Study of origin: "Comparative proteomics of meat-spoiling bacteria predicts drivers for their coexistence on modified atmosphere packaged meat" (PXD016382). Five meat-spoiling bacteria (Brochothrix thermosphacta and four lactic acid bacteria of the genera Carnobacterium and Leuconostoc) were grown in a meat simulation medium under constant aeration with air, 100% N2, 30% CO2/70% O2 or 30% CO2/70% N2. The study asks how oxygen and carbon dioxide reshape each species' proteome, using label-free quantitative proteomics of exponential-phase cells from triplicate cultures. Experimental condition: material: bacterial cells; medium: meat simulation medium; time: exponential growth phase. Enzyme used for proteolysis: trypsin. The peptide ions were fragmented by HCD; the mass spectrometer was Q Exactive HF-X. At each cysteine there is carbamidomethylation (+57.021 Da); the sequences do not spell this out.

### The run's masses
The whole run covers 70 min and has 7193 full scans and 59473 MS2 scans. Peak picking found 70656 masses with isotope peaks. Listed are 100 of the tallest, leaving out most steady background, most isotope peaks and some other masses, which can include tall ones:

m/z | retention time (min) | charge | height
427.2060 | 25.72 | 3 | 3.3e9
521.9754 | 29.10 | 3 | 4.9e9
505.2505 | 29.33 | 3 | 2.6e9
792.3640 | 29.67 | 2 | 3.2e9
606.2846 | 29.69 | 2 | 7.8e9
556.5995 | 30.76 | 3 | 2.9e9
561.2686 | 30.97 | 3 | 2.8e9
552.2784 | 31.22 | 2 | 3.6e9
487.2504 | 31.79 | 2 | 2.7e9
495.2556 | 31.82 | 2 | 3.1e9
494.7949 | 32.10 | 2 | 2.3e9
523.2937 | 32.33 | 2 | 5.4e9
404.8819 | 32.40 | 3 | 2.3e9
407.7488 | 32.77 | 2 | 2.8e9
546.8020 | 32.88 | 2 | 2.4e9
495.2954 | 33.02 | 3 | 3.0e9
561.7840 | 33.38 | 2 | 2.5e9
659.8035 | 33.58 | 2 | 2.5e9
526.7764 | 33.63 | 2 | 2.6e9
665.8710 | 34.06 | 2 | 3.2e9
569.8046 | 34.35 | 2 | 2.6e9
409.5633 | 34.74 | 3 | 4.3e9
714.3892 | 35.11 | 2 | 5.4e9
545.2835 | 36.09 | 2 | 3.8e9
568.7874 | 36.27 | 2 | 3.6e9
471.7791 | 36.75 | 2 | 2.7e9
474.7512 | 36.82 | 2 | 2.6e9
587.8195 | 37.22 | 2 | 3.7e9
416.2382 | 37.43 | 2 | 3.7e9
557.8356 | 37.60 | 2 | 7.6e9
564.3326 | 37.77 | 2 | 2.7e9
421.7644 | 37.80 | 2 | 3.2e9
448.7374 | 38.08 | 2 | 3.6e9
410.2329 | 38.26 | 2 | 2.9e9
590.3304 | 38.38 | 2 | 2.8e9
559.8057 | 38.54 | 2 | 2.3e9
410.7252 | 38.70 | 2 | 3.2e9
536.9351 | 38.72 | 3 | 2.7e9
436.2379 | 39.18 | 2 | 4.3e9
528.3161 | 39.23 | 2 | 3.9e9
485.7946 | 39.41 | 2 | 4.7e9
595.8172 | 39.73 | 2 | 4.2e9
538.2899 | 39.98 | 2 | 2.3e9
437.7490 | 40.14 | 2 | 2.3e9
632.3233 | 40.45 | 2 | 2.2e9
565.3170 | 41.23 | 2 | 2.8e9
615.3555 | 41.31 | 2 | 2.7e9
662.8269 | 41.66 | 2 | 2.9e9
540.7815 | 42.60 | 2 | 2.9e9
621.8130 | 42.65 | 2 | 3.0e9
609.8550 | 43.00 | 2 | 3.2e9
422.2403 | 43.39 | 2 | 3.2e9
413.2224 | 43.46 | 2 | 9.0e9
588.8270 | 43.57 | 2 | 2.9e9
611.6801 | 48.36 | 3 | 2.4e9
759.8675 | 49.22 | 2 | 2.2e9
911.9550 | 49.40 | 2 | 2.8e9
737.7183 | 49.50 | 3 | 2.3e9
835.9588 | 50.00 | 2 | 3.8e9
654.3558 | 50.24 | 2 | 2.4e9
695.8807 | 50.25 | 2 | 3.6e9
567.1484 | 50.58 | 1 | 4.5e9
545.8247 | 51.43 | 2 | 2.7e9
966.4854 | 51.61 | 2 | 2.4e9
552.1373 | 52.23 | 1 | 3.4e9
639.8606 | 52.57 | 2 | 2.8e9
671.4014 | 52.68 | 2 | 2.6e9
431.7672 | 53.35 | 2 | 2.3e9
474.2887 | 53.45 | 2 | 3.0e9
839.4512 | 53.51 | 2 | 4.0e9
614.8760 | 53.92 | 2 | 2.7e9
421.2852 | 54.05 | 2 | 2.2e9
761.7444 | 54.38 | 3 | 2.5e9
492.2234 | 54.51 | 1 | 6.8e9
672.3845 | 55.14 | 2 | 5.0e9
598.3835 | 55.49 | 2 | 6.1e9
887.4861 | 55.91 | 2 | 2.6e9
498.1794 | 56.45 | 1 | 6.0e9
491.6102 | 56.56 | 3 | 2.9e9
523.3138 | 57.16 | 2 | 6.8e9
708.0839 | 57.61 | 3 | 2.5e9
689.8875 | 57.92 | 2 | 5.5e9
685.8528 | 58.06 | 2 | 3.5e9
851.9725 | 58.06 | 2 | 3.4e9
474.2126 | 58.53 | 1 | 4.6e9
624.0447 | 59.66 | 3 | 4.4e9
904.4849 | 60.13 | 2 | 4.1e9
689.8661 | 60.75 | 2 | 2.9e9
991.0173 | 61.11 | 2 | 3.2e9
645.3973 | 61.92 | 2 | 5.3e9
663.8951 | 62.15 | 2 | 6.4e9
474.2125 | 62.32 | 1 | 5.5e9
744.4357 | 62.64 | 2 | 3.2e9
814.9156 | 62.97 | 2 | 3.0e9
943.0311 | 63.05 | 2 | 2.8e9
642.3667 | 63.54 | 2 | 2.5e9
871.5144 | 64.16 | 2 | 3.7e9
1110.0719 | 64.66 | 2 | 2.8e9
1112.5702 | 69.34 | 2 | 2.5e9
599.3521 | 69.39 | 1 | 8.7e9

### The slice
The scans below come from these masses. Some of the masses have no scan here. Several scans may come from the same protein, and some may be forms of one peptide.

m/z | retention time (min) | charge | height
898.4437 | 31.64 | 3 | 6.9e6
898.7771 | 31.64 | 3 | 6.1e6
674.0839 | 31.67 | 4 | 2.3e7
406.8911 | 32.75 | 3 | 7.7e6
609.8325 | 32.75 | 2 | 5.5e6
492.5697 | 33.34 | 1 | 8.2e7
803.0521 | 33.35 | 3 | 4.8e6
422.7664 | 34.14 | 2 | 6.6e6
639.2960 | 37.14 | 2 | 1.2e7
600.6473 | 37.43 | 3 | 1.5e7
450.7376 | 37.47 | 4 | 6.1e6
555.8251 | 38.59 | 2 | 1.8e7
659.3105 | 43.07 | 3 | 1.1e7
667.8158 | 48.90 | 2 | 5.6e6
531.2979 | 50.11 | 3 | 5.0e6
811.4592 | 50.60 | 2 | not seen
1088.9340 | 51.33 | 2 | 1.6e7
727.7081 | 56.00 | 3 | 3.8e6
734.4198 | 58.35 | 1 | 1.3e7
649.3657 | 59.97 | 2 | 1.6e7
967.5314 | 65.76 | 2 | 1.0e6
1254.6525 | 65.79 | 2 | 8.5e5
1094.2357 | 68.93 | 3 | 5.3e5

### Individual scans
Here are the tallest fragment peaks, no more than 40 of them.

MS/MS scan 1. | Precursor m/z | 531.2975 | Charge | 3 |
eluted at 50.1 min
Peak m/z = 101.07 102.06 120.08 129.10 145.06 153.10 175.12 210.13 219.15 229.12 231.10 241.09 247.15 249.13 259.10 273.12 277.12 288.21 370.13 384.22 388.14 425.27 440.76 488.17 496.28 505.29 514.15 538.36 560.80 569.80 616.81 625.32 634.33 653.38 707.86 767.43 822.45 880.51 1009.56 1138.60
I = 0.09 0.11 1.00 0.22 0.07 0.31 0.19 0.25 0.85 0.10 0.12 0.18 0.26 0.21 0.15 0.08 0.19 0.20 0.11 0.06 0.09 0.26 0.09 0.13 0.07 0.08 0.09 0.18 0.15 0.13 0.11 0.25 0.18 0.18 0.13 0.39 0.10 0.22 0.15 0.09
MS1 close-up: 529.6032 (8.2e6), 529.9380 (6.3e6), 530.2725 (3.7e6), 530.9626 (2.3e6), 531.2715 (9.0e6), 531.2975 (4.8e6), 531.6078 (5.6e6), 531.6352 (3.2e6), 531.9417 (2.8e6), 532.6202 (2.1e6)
ID: SGQLLATVDFDGLKK
Confidence: 55%
Protein: PTS system sucrose-specific EIIBCA component (CKN69_04135, A0A7Z8D0E9), if the peptide is right
Peak assignments: imm F = 120.08; b2 = 145.06; b3 = 273.12; y7 = 822.45

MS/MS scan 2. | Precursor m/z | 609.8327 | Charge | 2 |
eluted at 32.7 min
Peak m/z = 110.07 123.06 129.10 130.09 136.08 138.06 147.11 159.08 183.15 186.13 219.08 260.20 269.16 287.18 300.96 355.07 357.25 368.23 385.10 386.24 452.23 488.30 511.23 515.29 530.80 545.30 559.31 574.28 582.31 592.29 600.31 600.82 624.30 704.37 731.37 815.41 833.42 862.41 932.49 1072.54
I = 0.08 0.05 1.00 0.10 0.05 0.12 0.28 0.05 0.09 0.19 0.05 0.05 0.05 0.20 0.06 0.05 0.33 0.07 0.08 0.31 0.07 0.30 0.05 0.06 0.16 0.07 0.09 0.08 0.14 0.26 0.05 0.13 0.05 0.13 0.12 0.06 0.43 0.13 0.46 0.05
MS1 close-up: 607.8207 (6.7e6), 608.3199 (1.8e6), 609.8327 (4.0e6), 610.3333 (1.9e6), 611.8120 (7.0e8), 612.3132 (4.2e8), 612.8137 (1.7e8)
ID: TGKVETDMPIK
Confidence: 99%
Protein: Multidrug ABC transporter ATP-binding protein (CKN69_10305, A0A7Z8CXA4)
Peak assignments: y1-H2O = 129.10; y1-NH3 = 130.09; y1 = 147.11; b2 = 159.08; GK internal = 186.13; y2 = 260.20; b3-H2O = 269.16; b3 = 287.18; y3 = 357.25; b4-H2O = 368.23; b4 = 386.24; y4 = 488.30; b5 = 515.29; y9²⁺ = 530.80; y10²⁺ = 559.31; precursor-H2O²⁺ = 600.82; y6 = 704.37; b7 = 731.37; y7-H2O = 815.41; y7 = 833.42; b8 = 862.41; y8 = 932.49

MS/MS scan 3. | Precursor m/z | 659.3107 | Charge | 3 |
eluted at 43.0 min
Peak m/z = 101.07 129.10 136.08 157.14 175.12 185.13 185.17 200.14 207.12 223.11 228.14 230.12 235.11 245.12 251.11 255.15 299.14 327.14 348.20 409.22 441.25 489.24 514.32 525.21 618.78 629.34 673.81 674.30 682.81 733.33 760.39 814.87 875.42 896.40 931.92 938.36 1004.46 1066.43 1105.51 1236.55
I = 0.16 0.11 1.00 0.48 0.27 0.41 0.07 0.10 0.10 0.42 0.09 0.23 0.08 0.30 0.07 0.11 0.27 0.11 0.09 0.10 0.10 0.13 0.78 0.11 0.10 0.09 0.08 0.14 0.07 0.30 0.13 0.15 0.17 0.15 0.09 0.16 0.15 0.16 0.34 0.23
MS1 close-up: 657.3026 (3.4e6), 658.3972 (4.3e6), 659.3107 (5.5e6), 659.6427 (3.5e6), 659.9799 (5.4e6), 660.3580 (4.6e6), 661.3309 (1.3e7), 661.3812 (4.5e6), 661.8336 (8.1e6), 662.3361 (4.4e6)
ID: IAYYTQMTEDMDPNKR
Confidence: 99%
Protein: Multidrug ABC transporter ATP-binding protein (CKN69_10305, A0A7Z8CXA4)
Peak assignments: imm Q = 101.07; imm Y = 136.08; a2 = 157.14; y1 = 175.12; b2 = 185.13; AY-CO internal = 207.12; TQ internal = 230.12; AY internal = 235.11; YY-CO internal = 299.14; YY internal = 327.14; b3 = 348.20; y4 = 514.32; y10²⁺ = 618.78; y5 = 629.34; y11-H2O²⁺ = 673.81; y11-NH3²⁺ = 674.30; y11²⁺ = 682.81; y12²⁺ = 733.33; y6 = 760.39; y13²⁺ = 814.87; y7 = 875.42; y14²⁺ = 896.40; y15²⁺ = 931.92; y8 = 1004.46; y9 = 1105.51; y10 = 1236.55

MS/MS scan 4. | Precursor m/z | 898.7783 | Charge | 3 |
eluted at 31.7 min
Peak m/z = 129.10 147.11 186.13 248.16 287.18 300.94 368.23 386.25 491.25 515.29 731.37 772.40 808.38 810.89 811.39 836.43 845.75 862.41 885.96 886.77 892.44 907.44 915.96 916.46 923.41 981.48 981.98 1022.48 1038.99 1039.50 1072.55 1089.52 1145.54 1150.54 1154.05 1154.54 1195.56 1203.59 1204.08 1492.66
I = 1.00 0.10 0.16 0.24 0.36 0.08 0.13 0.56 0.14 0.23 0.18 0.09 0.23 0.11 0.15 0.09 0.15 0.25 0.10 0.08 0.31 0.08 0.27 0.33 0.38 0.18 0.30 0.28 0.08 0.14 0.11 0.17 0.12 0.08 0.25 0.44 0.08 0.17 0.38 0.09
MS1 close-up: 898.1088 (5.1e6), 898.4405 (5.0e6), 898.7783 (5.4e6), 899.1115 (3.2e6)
ID: TGKVETDMPIKNNNQVDSTENETK via the M+2 peak
Confidence: 99%
Protein: Multidrug ABC transporter ATP-binding protein (CKN69_10305, A0A7Z8CXA4)
Peak assignments: y1-H2O = 129.10; y1 = 147.11; GK internal = 186.13; y2 = 248.16; b3 = 287.18; b4-H2O = 368.23; b4 = 386.25; y4 = 491.25; b5 = 515.29; b7 = 731.37; y7 = 808.38; y14²⁺ = 810.89; y14²⁺ isotope = 811.39; b8 = 862.41; precursor-NH3³⁺ = 892.44; y16-NH3²⁺ = 907.44; y16²⁺ = 915.96; y16²⁺ isotope = 916.46; y8 = 923.41; y17²⁺ = 981.48; y17²⁺ isotope = 981.98; y9 = 1022.48; y18²⁺ = 1038.99; y18²⁺ isotope = 1039.50; b10 = 1072.55; y19²⁺ = 1089.52; y20-NH3²⁺ = 1145.54; y10 = 1150.54; y20²⁺ = 1154.05; y20²⁺ isotope = 1154.54; y21²⁺ = 1203.59; y13 = 1492.66

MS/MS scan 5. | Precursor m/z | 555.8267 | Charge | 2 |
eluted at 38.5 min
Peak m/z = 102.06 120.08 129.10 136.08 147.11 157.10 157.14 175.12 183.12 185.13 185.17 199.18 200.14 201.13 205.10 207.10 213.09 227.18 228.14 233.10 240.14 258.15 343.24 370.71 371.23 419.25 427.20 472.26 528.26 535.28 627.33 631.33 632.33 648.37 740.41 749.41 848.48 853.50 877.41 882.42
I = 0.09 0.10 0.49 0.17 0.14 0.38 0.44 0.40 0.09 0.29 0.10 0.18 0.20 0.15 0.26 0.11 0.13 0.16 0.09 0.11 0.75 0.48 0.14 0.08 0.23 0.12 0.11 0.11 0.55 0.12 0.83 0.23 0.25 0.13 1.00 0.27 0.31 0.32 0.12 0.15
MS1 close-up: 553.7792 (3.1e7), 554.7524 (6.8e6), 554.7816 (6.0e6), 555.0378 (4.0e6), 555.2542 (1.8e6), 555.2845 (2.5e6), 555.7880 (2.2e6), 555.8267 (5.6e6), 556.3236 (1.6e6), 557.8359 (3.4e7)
ID: GSLLLVTHDR
Confidence: 99%
Protein: Multidrug ABC transporter ATP-binding protein (CKN69_10305, A0A7Z8CXA4)
Peak assignments: y1 = 175.12; SL-H2O internal = 183.12; LL-CO internal = 199.18; SL internal = 201.13; LL internal = 227.18; b3-H2O = 240.14; b3 = 258.15; a4 = 343.24; y6²⁺ = 370.71; b4 = 371.23; y4 = 528.26; y5 = 627.33; y6 = 740.41; y7 = 853.50

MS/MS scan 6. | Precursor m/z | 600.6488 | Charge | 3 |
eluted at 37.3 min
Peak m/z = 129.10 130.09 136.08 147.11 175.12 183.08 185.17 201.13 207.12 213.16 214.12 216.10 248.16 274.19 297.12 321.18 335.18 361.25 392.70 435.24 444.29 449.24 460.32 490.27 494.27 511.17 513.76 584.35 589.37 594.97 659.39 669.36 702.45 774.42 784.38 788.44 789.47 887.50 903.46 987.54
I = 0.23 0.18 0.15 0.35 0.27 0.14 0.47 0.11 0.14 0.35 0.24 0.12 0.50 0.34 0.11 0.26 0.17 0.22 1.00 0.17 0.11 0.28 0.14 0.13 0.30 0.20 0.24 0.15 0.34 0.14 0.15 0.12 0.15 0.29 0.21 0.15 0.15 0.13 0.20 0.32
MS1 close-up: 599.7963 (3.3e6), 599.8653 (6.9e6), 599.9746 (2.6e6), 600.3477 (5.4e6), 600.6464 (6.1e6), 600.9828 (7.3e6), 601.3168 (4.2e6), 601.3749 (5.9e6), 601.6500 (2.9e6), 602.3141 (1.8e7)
ID: IDRFHDLEGNLNQTK
Confidence: 99%
Protein: Multidrug ABC transporter ATP-binding protein (CKN69_10305, A0A7Z8CXA4)
Peak assignments: y1-H2O = 129.10; y1-NH3 = 130.09; y1 = 147.11; a2 = 201.13; y2 = 248.16; b5²⁺ = 335.18; b6²⁺ = 392.70; b7²⁺ = 449.24; y4 = 490.27; b8²⁺ = 513.76; precursor-NH3³⁺ = 594.97; b5 = 669.36; y7 = 774.42; b6 = 784.38; y8 = 903.46

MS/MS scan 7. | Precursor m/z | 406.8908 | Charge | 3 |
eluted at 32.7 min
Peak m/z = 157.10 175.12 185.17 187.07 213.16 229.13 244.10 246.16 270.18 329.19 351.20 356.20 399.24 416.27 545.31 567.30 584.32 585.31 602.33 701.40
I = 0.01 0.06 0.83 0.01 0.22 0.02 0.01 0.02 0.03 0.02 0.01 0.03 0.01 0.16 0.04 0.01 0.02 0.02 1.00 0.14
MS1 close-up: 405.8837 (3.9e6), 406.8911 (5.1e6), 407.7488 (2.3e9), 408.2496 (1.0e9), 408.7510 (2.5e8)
ID: TGKVETDMPIK
Confidence: 60%
Protein: Multidrug ABC transporter ATP-binding protein (CKN69_10305, A0A7Z8CXA4), if the peptide is right
Peak assignments: y5-H2O = 585.31

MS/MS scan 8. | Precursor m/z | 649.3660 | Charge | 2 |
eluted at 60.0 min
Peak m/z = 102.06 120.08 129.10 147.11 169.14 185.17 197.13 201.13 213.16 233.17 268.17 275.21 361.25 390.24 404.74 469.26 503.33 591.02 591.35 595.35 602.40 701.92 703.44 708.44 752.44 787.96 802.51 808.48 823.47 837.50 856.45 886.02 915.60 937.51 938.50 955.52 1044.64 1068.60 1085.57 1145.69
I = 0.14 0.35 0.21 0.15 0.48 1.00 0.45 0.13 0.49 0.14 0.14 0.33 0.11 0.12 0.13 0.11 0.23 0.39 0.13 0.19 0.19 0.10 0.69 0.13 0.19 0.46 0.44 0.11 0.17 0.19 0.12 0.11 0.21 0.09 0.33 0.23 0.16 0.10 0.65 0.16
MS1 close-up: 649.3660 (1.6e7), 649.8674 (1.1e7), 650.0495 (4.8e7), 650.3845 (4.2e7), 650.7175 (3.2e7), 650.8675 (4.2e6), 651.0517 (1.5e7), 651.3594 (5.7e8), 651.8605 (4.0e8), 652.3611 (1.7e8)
ID: VLFDDISFTIK
Confidence: 99%
Protein: Multidrug ABC transporter ATP-binding protein (CKN69_10305, A0A7Z8CXA4)
Peak assignments: imm F = 120.08; y1-H2O = 129.10; y1 = 147.11; a2 = 185.17; b2 = 213.16; y3 = 361.25; y5 = 595.35; y6 = 708.44; y7 = 823.47; y8 = 938.50; y9 = 1085.57

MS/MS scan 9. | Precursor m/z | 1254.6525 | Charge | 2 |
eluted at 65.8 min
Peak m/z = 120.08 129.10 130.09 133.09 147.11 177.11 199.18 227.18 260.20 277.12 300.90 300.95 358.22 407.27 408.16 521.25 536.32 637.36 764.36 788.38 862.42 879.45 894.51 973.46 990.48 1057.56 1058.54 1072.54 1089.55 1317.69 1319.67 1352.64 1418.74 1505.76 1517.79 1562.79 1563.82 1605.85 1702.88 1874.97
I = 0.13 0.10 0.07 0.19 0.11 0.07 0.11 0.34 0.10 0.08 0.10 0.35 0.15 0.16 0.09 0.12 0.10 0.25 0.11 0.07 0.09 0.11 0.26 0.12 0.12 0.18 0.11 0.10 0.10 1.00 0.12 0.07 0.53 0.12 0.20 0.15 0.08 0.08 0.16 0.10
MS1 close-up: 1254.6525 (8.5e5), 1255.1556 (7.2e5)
ID: LLMFEGNGQVTPYYGSITEFLK via the M+1 peak
Confidence: 99%
Protein: Multidrug ABC transporter ATP-binding protein (CKN69_10305, A0A7Z8CXA4)
Peak assignments: imm F = 120.08; y1-H2O = 129.10; y1-NH3 = 130.09; y1 = 147.11; a2 = 199.18; b2 = 227.18; y2 = 260.20; FE internal = 277.12; b3 = 358.22; y3 = 407.27; MFE internal = 408.16; LMFE internal = 521.25; y4 = 536.32; y5 = 637.36; b7-NH3 = 788.38; b8 = 862.42; y8 = 894.51; b9-NH3 = 973.46; b9 = 990.48; y9 = 1057.56; b10-NH3 = 1072.54; b10 = 1089.55; y11 = 1317.69; y12 = 1418.74; y13 = 1517.79; y15 = 1702.88

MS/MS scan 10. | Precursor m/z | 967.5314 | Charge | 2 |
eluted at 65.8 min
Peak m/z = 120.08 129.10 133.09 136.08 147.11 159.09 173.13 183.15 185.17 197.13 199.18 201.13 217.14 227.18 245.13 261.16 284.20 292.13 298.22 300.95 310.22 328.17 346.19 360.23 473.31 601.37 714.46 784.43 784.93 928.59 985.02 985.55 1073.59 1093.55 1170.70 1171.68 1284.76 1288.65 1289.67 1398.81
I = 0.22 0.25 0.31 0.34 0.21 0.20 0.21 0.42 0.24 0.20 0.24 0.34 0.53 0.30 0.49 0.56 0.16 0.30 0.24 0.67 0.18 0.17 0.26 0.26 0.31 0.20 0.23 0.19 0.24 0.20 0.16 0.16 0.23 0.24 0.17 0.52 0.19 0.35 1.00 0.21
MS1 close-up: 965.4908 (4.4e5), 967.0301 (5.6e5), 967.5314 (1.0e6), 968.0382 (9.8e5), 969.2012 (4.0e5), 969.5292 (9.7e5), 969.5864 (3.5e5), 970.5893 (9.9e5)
ID: MIYQNLNETIIQLVGGK
Confidence: 90%
Protein: PTS system sucrose-specific EIIBCA component (CKN69_04135, A0A7Z8D0E9)
Peak assignments: y1-H2O = 129.10; imm Y = 136.08; y1 = 147.11; a2 = 217.14; b2 = 245.13; y3 = 261.16; y4 = 360.23; y5 = 473.31; y6 = 601.37; y7 = 714.46; y9 = 928.59; y11 = 1171.68; y12 = 1284.76; y13 = 1398.81

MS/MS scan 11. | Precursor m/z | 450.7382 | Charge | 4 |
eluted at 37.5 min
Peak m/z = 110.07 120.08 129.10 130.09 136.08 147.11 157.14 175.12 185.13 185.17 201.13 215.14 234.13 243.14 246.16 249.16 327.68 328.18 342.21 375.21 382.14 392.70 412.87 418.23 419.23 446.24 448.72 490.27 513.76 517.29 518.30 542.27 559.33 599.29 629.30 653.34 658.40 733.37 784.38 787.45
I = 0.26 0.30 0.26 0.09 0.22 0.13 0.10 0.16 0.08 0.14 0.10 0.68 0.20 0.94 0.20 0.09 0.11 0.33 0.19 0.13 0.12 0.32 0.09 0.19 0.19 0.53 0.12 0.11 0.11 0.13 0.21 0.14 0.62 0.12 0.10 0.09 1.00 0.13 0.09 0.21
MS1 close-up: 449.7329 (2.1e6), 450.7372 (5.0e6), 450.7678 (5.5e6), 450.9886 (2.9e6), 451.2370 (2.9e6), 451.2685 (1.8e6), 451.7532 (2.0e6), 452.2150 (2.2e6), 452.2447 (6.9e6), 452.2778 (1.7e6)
The same neutral mass as scan 6, at another charge and at about the same time. Shared peaks include scan 6's b6, b6²⁺, b8²⁺, y1 and y4.
ID: IDRFHDLEGNLNQTK
Confidence: 90%
Protein: Multidrug ABC transporter ATP-binding protein (CKN69_10305, A0A7Z8CXA4)
Peak assignments: imm H = 110.07; imm F = 120.08; y1-H2O = 129.10; y1-NH3 = 130.09; y1 = 147.11; a2 = 201.13; b6²⁺ = 392.70; y4 = 490.27; b8²⁺ = 513.76; b9²⁺ = 542.27; b10²⁺ = 599.29; b6 = 784.38
Apparently also in the isolation window: LEVIAEAR, charge 2, m/z 450.77; its peaks: y1 = 175.12; b2 = 243.14; y2 = 246.16; b3 = 342.21; y3 = 375.21; y4 = 446.24; y5 = 559.33; y6 = 658.40

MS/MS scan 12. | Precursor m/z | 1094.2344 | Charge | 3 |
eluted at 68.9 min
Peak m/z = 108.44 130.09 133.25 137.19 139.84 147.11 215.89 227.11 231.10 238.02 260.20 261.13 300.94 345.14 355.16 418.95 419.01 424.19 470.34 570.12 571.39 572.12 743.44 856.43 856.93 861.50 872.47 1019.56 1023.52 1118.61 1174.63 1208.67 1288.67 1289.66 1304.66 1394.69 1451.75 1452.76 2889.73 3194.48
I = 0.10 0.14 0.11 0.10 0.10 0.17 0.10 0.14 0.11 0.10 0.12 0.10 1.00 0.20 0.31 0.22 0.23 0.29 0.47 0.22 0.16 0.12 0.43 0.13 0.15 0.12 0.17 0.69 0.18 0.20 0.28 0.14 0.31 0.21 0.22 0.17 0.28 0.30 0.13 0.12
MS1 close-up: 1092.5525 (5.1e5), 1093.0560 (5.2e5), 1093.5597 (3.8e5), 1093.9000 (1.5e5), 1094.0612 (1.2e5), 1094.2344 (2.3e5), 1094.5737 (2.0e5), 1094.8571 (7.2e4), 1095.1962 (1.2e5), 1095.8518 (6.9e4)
ID: IGYLEQQTQLNPEQSVFDAVFEGDTPILK via the M+1 peak
Confidence: 85%
Protein: Multidrug ABC transporter ATP-binding protein (CKN69_10305, A0A7Z8CXA4)
Peak assignments: y1-NH3 = 130.09; y1 = 147.11; y2 = 260.20; EQS internal = 345.14; PEQ internal = 355.16; y4 = 470.34; y5 = 571.39; y7 = 743.44; y8 = 872.47; y9 = 1019.56; y10 = 1118.61; b10 = 1174.63; b11 = 1288.67; y12 = 1304.66; y13 = 1451.75

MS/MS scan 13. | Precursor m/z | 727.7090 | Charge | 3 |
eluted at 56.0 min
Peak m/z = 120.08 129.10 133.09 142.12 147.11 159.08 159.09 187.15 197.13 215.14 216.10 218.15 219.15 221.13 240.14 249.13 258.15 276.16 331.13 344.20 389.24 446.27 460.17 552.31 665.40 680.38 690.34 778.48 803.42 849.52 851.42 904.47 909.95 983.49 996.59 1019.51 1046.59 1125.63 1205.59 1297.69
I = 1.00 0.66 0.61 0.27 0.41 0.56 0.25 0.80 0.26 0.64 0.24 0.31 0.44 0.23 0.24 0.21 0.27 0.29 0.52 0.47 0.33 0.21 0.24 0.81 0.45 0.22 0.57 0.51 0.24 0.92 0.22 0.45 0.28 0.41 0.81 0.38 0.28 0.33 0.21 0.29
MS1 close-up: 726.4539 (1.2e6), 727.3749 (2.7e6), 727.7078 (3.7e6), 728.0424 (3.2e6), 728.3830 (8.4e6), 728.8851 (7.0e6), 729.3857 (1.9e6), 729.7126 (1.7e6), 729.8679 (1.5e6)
ID: LTFVEQKEWDTIEDDIAK via the M+1 peak
Confidence: 99%
Protein: Multidrug ABC transporter ATP-binding protein (CKN69_10305, A0A7Z8CXA4)
Peak assignments: imm F = 120.08; y1-H2O = 129.10; y1 = 147.11; imm W = 159.09; a2 = 187.15; b2-H2O = 197.13; b2 = 215.14; y2 = 218.15; TF-CO internal = 221.13; KE-H2O internal = 240.14; TF internal = 249.13; KE internal = 258.15; b3-H2O = 344.20; y4 = 446.27; y6 = 690.34; y7 = 803.42; y14-H2O²⁺ = 851.42; y8 = 904.47; y15²⁺ = 909.95; y16²⁺ = 983.49; y9 = 1019.51; y10 = 1205.59

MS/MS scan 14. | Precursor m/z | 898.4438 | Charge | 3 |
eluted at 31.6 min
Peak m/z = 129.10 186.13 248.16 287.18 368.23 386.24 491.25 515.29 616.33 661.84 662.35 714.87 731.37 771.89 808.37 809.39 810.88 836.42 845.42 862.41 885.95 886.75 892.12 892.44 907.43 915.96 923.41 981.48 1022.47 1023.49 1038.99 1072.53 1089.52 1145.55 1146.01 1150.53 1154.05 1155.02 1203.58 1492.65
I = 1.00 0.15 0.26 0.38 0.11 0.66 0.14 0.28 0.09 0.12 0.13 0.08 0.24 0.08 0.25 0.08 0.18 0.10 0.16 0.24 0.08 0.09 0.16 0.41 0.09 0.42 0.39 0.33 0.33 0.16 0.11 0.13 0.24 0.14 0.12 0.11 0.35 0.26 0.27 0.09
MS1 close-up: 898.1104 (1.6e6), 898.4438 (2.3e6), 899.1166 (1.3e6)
ID: TGKVETDMPIKNNNQVDSTENETK via the M+1 peak
Confidence: 99%
Protein: Multidrug ABC transporter ATP-binding protein (CKN69_10305, A0A7Z8CXA4)
Peak assignments: y1-H2O = 129.10; GK internal = 186.13; y2 = 248.16; b3 = 287.18; b4-H2O = 368.23; b4 = 386.24; y4 = 491.25; b5 = 515.29; b6 = 616.33; b13²⁺ = 714.87; b7 = 731.37; b14²⁺ = 771.89; y7 = 808.37; y14²⁺ = 810.88; y22³⁺ = 845.42; b8 = 862.41; precursor-H2O³⁺ = 892.12; precursor-NH3³⁺ = 892.44; y16-NH3²⁺ = 907.43; y16²⁺ = 915.96; y8 = 923.41; y17²⁺ = 981.48; y9 = 1022.47; y18²⁺ = 1038.99; b10 = 1072.53; y19²⁺ = 1089.52; y10 = 1150.53; y20²⁺ = 1154.05; y21²⁺ = 1203.58; y13 = 1492.65

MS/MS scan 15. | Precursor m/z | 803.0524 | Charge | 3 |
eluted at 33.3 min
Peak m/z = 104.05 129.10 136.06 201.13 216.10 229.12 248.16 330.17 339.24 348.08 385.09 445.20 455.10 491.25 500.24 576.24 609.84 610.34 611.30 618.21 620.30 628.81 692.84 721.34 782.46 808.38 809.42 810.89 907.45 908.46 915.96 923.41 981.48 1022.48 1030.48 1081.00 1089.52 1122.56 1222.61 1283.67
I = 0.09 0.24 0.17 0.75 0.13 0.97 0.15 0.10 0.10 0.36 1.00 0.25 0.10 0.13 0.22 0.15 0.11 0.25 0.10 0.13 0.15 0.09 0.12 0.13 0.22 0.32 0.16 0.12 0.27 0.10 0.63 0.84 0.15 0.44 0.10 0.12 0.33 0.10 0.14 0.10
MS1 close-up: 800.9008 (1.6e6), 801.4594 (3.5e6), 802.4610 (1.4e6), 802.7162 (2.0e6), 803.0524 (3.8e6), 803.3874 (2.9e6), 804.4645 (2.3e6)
ID: VETDMPIKNNNQVDSTENETK via the M+1 peak
Confidence: 99%
Protein: Multidrug ABC transporter ATP-binding protein (CKN69_10305, A0A7Z8CXA4)
Peak assignments: imm M = 104.05; y1-H2O = 129.10; a2 = 201.13; b2 = 229.12; y2 = 248.16; b3 = 330.17; PIK internal = 339.24; b4 = 445.20; y4 = 491.25; b5 = 576.24; y5 = 620.30; b11²⁺ = 628.81; b12²⁺ = 692.84; y6 = 721.34; y7 = 808.38; y14²⁺ = 810.89; y16-NH3²⁺ = 907.45; y16²⁺ = 915.96; y8 = 923.41; y17²⁺ = 981.48; y9 = 1022.48; y18-NH3²⁺ = 1030.48; y19-NH3²⁺ = 1081.00; y19²⁺ = 1089.52

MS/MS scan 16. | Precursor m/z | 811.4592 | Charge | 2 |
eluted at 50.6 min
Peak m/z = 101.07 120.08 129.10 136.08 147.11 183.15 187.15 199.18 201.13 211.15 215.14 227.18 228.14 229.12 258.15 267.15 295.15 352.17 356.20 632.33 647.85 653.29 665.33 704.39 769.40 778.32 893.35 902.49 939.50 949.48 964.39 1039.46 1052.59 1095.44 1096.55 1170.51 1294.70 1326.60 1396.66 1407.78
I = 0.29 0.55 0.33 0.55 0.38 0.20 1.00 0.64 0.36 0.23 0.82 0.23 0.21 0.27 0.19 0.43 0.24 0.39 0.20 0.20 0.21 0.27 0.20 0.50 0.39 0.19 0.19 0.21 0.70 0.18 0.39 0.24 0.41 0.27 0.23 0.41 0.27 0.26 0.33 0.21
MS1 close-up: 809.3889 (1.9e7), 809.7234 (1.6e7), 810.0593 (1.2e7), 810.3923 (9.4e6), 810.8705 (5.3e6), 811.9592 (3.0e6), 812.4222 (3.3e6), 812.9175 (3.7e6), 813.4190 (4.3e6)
ID: TILNQLGIHDLEQK
Confidence: 99%
Protein: Multidrug ABC transporter ATP-binding protein (CKN69_10305, A0A7Z8CXA4)
Peak assignments: imm Q = 101.07; y1-H2O = 129.10; y1 = 147.11; a2 = 187.15; b2 = 215.14; y2-NH3 = 258.15; LNQ internal = 356.20; y5 = 632.33; y11²⁺ = 647.85; y12²⁺ = 704.39; y6 = 769.40; y8 = 939.50; y9 = 1052.59; y11 = 1294.70; y12 = 1407.78

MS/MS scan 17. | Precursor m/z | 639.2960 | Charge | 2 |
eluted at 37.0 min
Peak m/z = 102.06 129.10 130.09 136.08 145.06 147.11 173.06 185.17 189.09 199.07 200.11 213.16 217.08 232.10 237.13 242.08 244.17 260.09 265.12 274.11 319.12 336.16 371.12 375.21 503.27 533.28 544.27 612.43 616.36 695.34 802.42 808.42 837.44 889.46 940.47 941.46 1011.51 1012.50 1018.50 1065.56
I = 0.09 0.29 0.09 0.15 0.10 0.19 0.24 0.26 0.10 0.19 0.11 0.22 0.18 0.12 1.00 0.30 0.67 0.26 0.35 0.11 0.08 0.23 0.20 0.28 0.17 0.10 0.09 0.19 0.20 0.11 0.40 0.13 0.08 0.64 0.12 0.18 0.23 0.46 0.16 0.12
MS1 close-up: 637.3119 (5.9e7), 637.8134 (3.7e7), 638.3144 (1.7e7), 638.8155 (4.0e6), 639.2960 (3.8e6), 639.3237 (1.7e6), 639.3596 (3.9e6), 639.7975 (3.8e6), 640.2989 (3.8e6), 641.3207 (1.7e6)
ID: DGSESGEIQMPK
Confidence: 99%
Protein: Multidrug ABC transporter ATP-binding protein (CKN69_10305, A0A7Z8CXA4)
Peak assignments: imm E = 102.06; y1-H2O = 129.10; y1-NH3 = 130.09; a2 = 145.06; y1 = 147.11; b2 = 173.06; SE-CO internal = 189.09; SE-H2O internal = 199.07; SE internal = 217.08; a3 = 232.10; b3-H2O = 242.08; y2 = 244.17; b3 = 260.09; GSE internal = 274.11; b4-H2O = 371.12; y3 = 375.21; y4 = 503.27; y10-H2O²⁺ = 544.27; y5 = 616.36; y7 = 802.42; y8 = 889.46; y9 = 1018.50

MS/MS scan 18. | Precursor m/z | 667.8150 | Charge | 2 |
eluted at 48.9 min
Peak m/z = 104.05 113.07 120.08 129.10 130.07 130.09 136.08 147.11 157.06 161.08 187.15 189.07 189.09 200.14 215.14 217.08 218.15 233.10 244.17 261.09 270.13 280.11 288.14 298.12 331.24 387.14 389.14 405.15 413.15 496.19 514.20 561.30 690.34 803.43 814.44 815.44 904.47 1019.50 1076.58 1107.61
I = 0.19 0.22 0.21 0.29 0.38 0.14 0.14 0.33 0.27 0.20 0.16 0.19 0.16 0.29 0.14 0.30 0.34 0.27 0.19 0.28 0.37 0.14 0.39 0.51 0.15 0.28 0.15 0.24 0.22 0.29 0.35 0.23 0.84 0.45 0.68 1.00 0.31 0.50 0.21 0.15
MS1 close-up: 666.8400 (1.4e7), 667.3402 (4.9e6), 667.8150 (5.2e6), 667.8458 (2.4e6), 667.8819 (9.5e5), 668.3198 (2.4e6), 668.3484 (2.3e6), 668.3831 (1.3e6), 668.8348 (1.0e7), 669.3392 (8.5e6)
ID: EWDTIEDDIAK
Confidence: 90%
Protein: Multidrug ABC transporter ATP-binding protein (CKN69_10305, A0A7Z8CXA4)
Peak assignments: y1-H2O = 129.10; y1-NH3 = 130.09; y1 = 147.11; y2-H2O = 200.14; y2 = 218.15; a2 = 288.14; b2-H2O = 298.12; y3 = 331.24; b3-H2O = 413.15; b4-H2O = 514.20; y5 = 561.30; y6 = 690.34; y7 = 803.43; y8 = 904.47; y9 = 1019.50

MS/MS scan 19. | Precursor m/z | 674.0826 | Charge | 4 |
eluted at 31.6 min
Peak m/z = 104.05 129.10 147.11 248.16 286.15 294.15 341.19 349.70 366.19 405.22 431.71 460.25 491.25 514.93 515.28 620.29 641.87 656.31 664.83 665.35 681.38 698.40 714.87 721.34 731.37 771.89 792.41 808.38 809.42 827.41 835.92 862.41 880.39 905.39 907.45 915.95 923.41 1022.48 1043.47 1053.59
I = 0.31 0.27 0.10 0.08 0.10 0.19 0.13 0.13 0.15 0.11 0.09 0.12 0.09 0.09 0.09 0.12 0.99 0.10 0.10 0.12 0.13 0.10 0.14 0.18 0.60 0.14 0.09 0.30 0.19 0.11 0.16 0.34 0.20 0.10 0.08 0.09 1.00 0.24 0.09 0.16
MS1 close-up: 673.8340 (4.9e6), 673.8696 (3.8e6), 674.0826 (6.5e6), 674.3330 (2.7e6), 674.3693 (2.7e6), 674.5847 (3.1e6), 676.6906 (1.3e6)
ID: TGKVETDMPIKNNNQVDSTENETK via the M+1 peak
Confidence: 99%
Protein: Multidrug ABC transporter ATP-binding protein (CKN69_10305, A0A7Z8CXA4)
Peak assignments: imm M = 104.05; y1-H2O = 129.10; y1 = 147.11; y2 = 248.16; b7²⁺ = 366.19; b8²⁺ = 431.71; y4 = 491.25; b14³⁺ = 514.93; b5 = 515.28; y5 = 620.29; PIKNNN internal = 681.38; b13²⁺ = 714.87; y6 = 721.34; b7 = 731.37; b14²⁺ = 771.89; y7 = 808.38; b15-NH3²⁺ = 827.41; b15²⁺ = 835.92; b8 = 862.41; y8-H2O = 905.39; y16-NH3²⁺ = 907.45; y16²⁺ = 915.95; y8 = 923.41; y9 = 1022.48

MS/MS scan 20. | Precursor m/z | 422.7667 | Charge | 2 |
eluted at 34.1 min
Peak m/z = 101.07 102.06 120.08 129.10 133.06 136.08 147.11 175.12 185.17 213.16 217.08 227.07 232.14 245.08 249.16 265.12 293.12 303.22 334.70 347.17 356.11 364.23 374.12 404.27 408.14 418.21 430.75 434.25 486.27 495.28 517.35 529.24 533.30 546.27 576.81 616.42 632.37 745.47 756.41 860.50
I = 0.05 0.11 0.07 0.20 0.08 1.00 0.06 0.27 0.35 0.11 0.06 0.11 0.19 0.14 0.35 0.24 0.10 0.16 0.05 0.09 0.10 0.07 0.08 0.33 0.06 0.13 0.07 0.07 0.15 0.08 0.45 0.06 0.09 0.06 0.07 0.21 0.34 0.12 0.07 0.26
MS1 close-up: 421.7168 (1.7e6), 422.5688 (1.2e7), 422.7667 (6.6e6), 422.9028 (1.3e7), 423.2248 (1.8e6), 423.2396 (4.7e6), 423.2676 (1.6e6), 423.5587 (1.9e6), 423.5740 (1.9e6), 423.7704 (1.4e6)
ID: LVVGETVK
Confidence: 90%
Protein: Multidrug ABC transporter ATP-binding protein (CKN69_10305, A0A7Z8CXA4)
Peak assignments: y1 = 147.11; a2 = 185.17; b2 = 213.16; y5 = 533.30; y6 = 632.37

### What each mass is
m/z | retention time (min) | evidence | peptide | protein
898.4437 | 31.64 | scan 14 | TGKVETDMPIKNNNQVDSTENETK via the M+1 peak | Multidrug ABC transporter ATP-binding protein (A0A7Z8CXA4)
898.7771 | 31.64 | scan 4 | TGKVETDMPIKNNNQVDSTENETK via the M+2 peak | Multidrug ABC transporter ATP-binding protein (A0A7Z8CXA4)
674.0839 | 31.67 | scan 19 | TGKVETDMPIKNNNQVDSTENETK via the M+1 peak | Multidrug ABC transporter ATP-binding protein (A0A7Z8CXA4)
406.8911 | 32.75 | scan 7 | TGKVETDMPIK (uncertain) | Multidrug ABC transporter ATP-binding protein (A0A7Z8CXA4), if the peptide is right
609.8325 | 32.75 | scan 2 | TGKVETDMPIK | Multidrug ABC transporter ATP-binding protein (A0A7Z8CXA4)
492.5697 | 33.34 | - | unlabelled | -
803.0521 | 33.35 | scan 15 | VETDMPIKNNNQVDSTENETK via the M+1 peak | Multidrug ABC transporter ATP-binding protein (A0A7Z8CXA4)
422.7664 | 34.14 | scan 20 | LVVGETVK | Multidrug ABC transporter ATP-binding protein (A0A7Z8CXA4)
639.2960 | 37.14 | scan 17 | DGSESGEIQMPK | Multidrug ABC transporter ATP-binding protein (A0A7Z8CXA4)
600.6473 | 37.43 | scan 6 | IDRFHDLEGNLNQTK | Multidrug ABC transporter ATP-binding protein (A0A7Z8CXA4)
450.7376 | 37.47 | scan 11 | IDRFHDLEGNLNQTK | Multidrug ABC transporter ATP-binding protein (A0A7Z8CXA4)
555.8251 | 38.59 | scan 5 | GSLLLVTHDR | Multidrug ABC transporter ATP-binding protein (A0A7Z8CXA4)
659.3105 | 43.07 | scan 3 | IAYYTQMTEDMDPNKR | Multidrug ABC transporter ATP-binding protein (A0A7Z8CXA4)
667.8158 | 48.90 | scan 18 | EWDTIEDDIAK | Multidrug ABC transporter ATP-binding protein (A0A7Z8CXA4)
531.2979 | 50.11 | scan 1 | SGQLLATVDFDGLKK (uncertain) | PTS system sucrose-specific EIIBCA component (A0A7Z8D0E9), if the peptide is right
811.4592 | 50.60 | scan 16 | TILNQLGIHDLEQK | Multidrug ABC transporter ATP-binding protein (A0A7Z8CXA4)
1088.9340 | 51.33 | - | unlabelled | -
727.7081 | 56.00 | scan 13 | LTFVEQKEWDTIEDDIAK via the M+1 peak | Multidrug ABC transporter ATP-binding protein (A0A7Z8CXA4)
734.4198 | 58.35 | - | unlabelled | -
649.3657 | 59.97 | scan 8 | VLFDDISFTIK | Multidrug ABC transporter ATP-binding protein (A0A7Z8CXA4)
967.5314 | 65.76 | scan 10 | MIYQNLNETIIQLVGGK | PTS system sucrose-specific EIIBCA component (A0A7Z8D0E9)
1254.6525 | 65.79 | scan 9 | LLMFEGNGQVTPYYGSITEFLK via the M+1 peak | Multidrug ABC transporter ATP-binding protein (A0A7Z8CXA4)
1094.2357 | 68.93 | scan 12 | IGYLEQQTQLNPEQSVFDAVFEGDTPILK via the M+1 peak | Multidrug ABC transporter ATP-binding protein (A0A7Z8CXA4)

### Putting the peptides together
- Scans 2, 3, 4, 5, 6, 8, 9, 11, 12, 13, 14, 15, 16, 17, 18, 19 and 20: 14 peptides of Multidrug ABC transporter ATP-binding protein (CKN69_10305, A0A7Z8CXA4). These scans cover residues 17-27, 53-64, 68-96, 142-155, 206-215, 287-301, 376-399, 508-529, 533-556 and 561-578 of its 628 residues. Scan 7 may belong here too.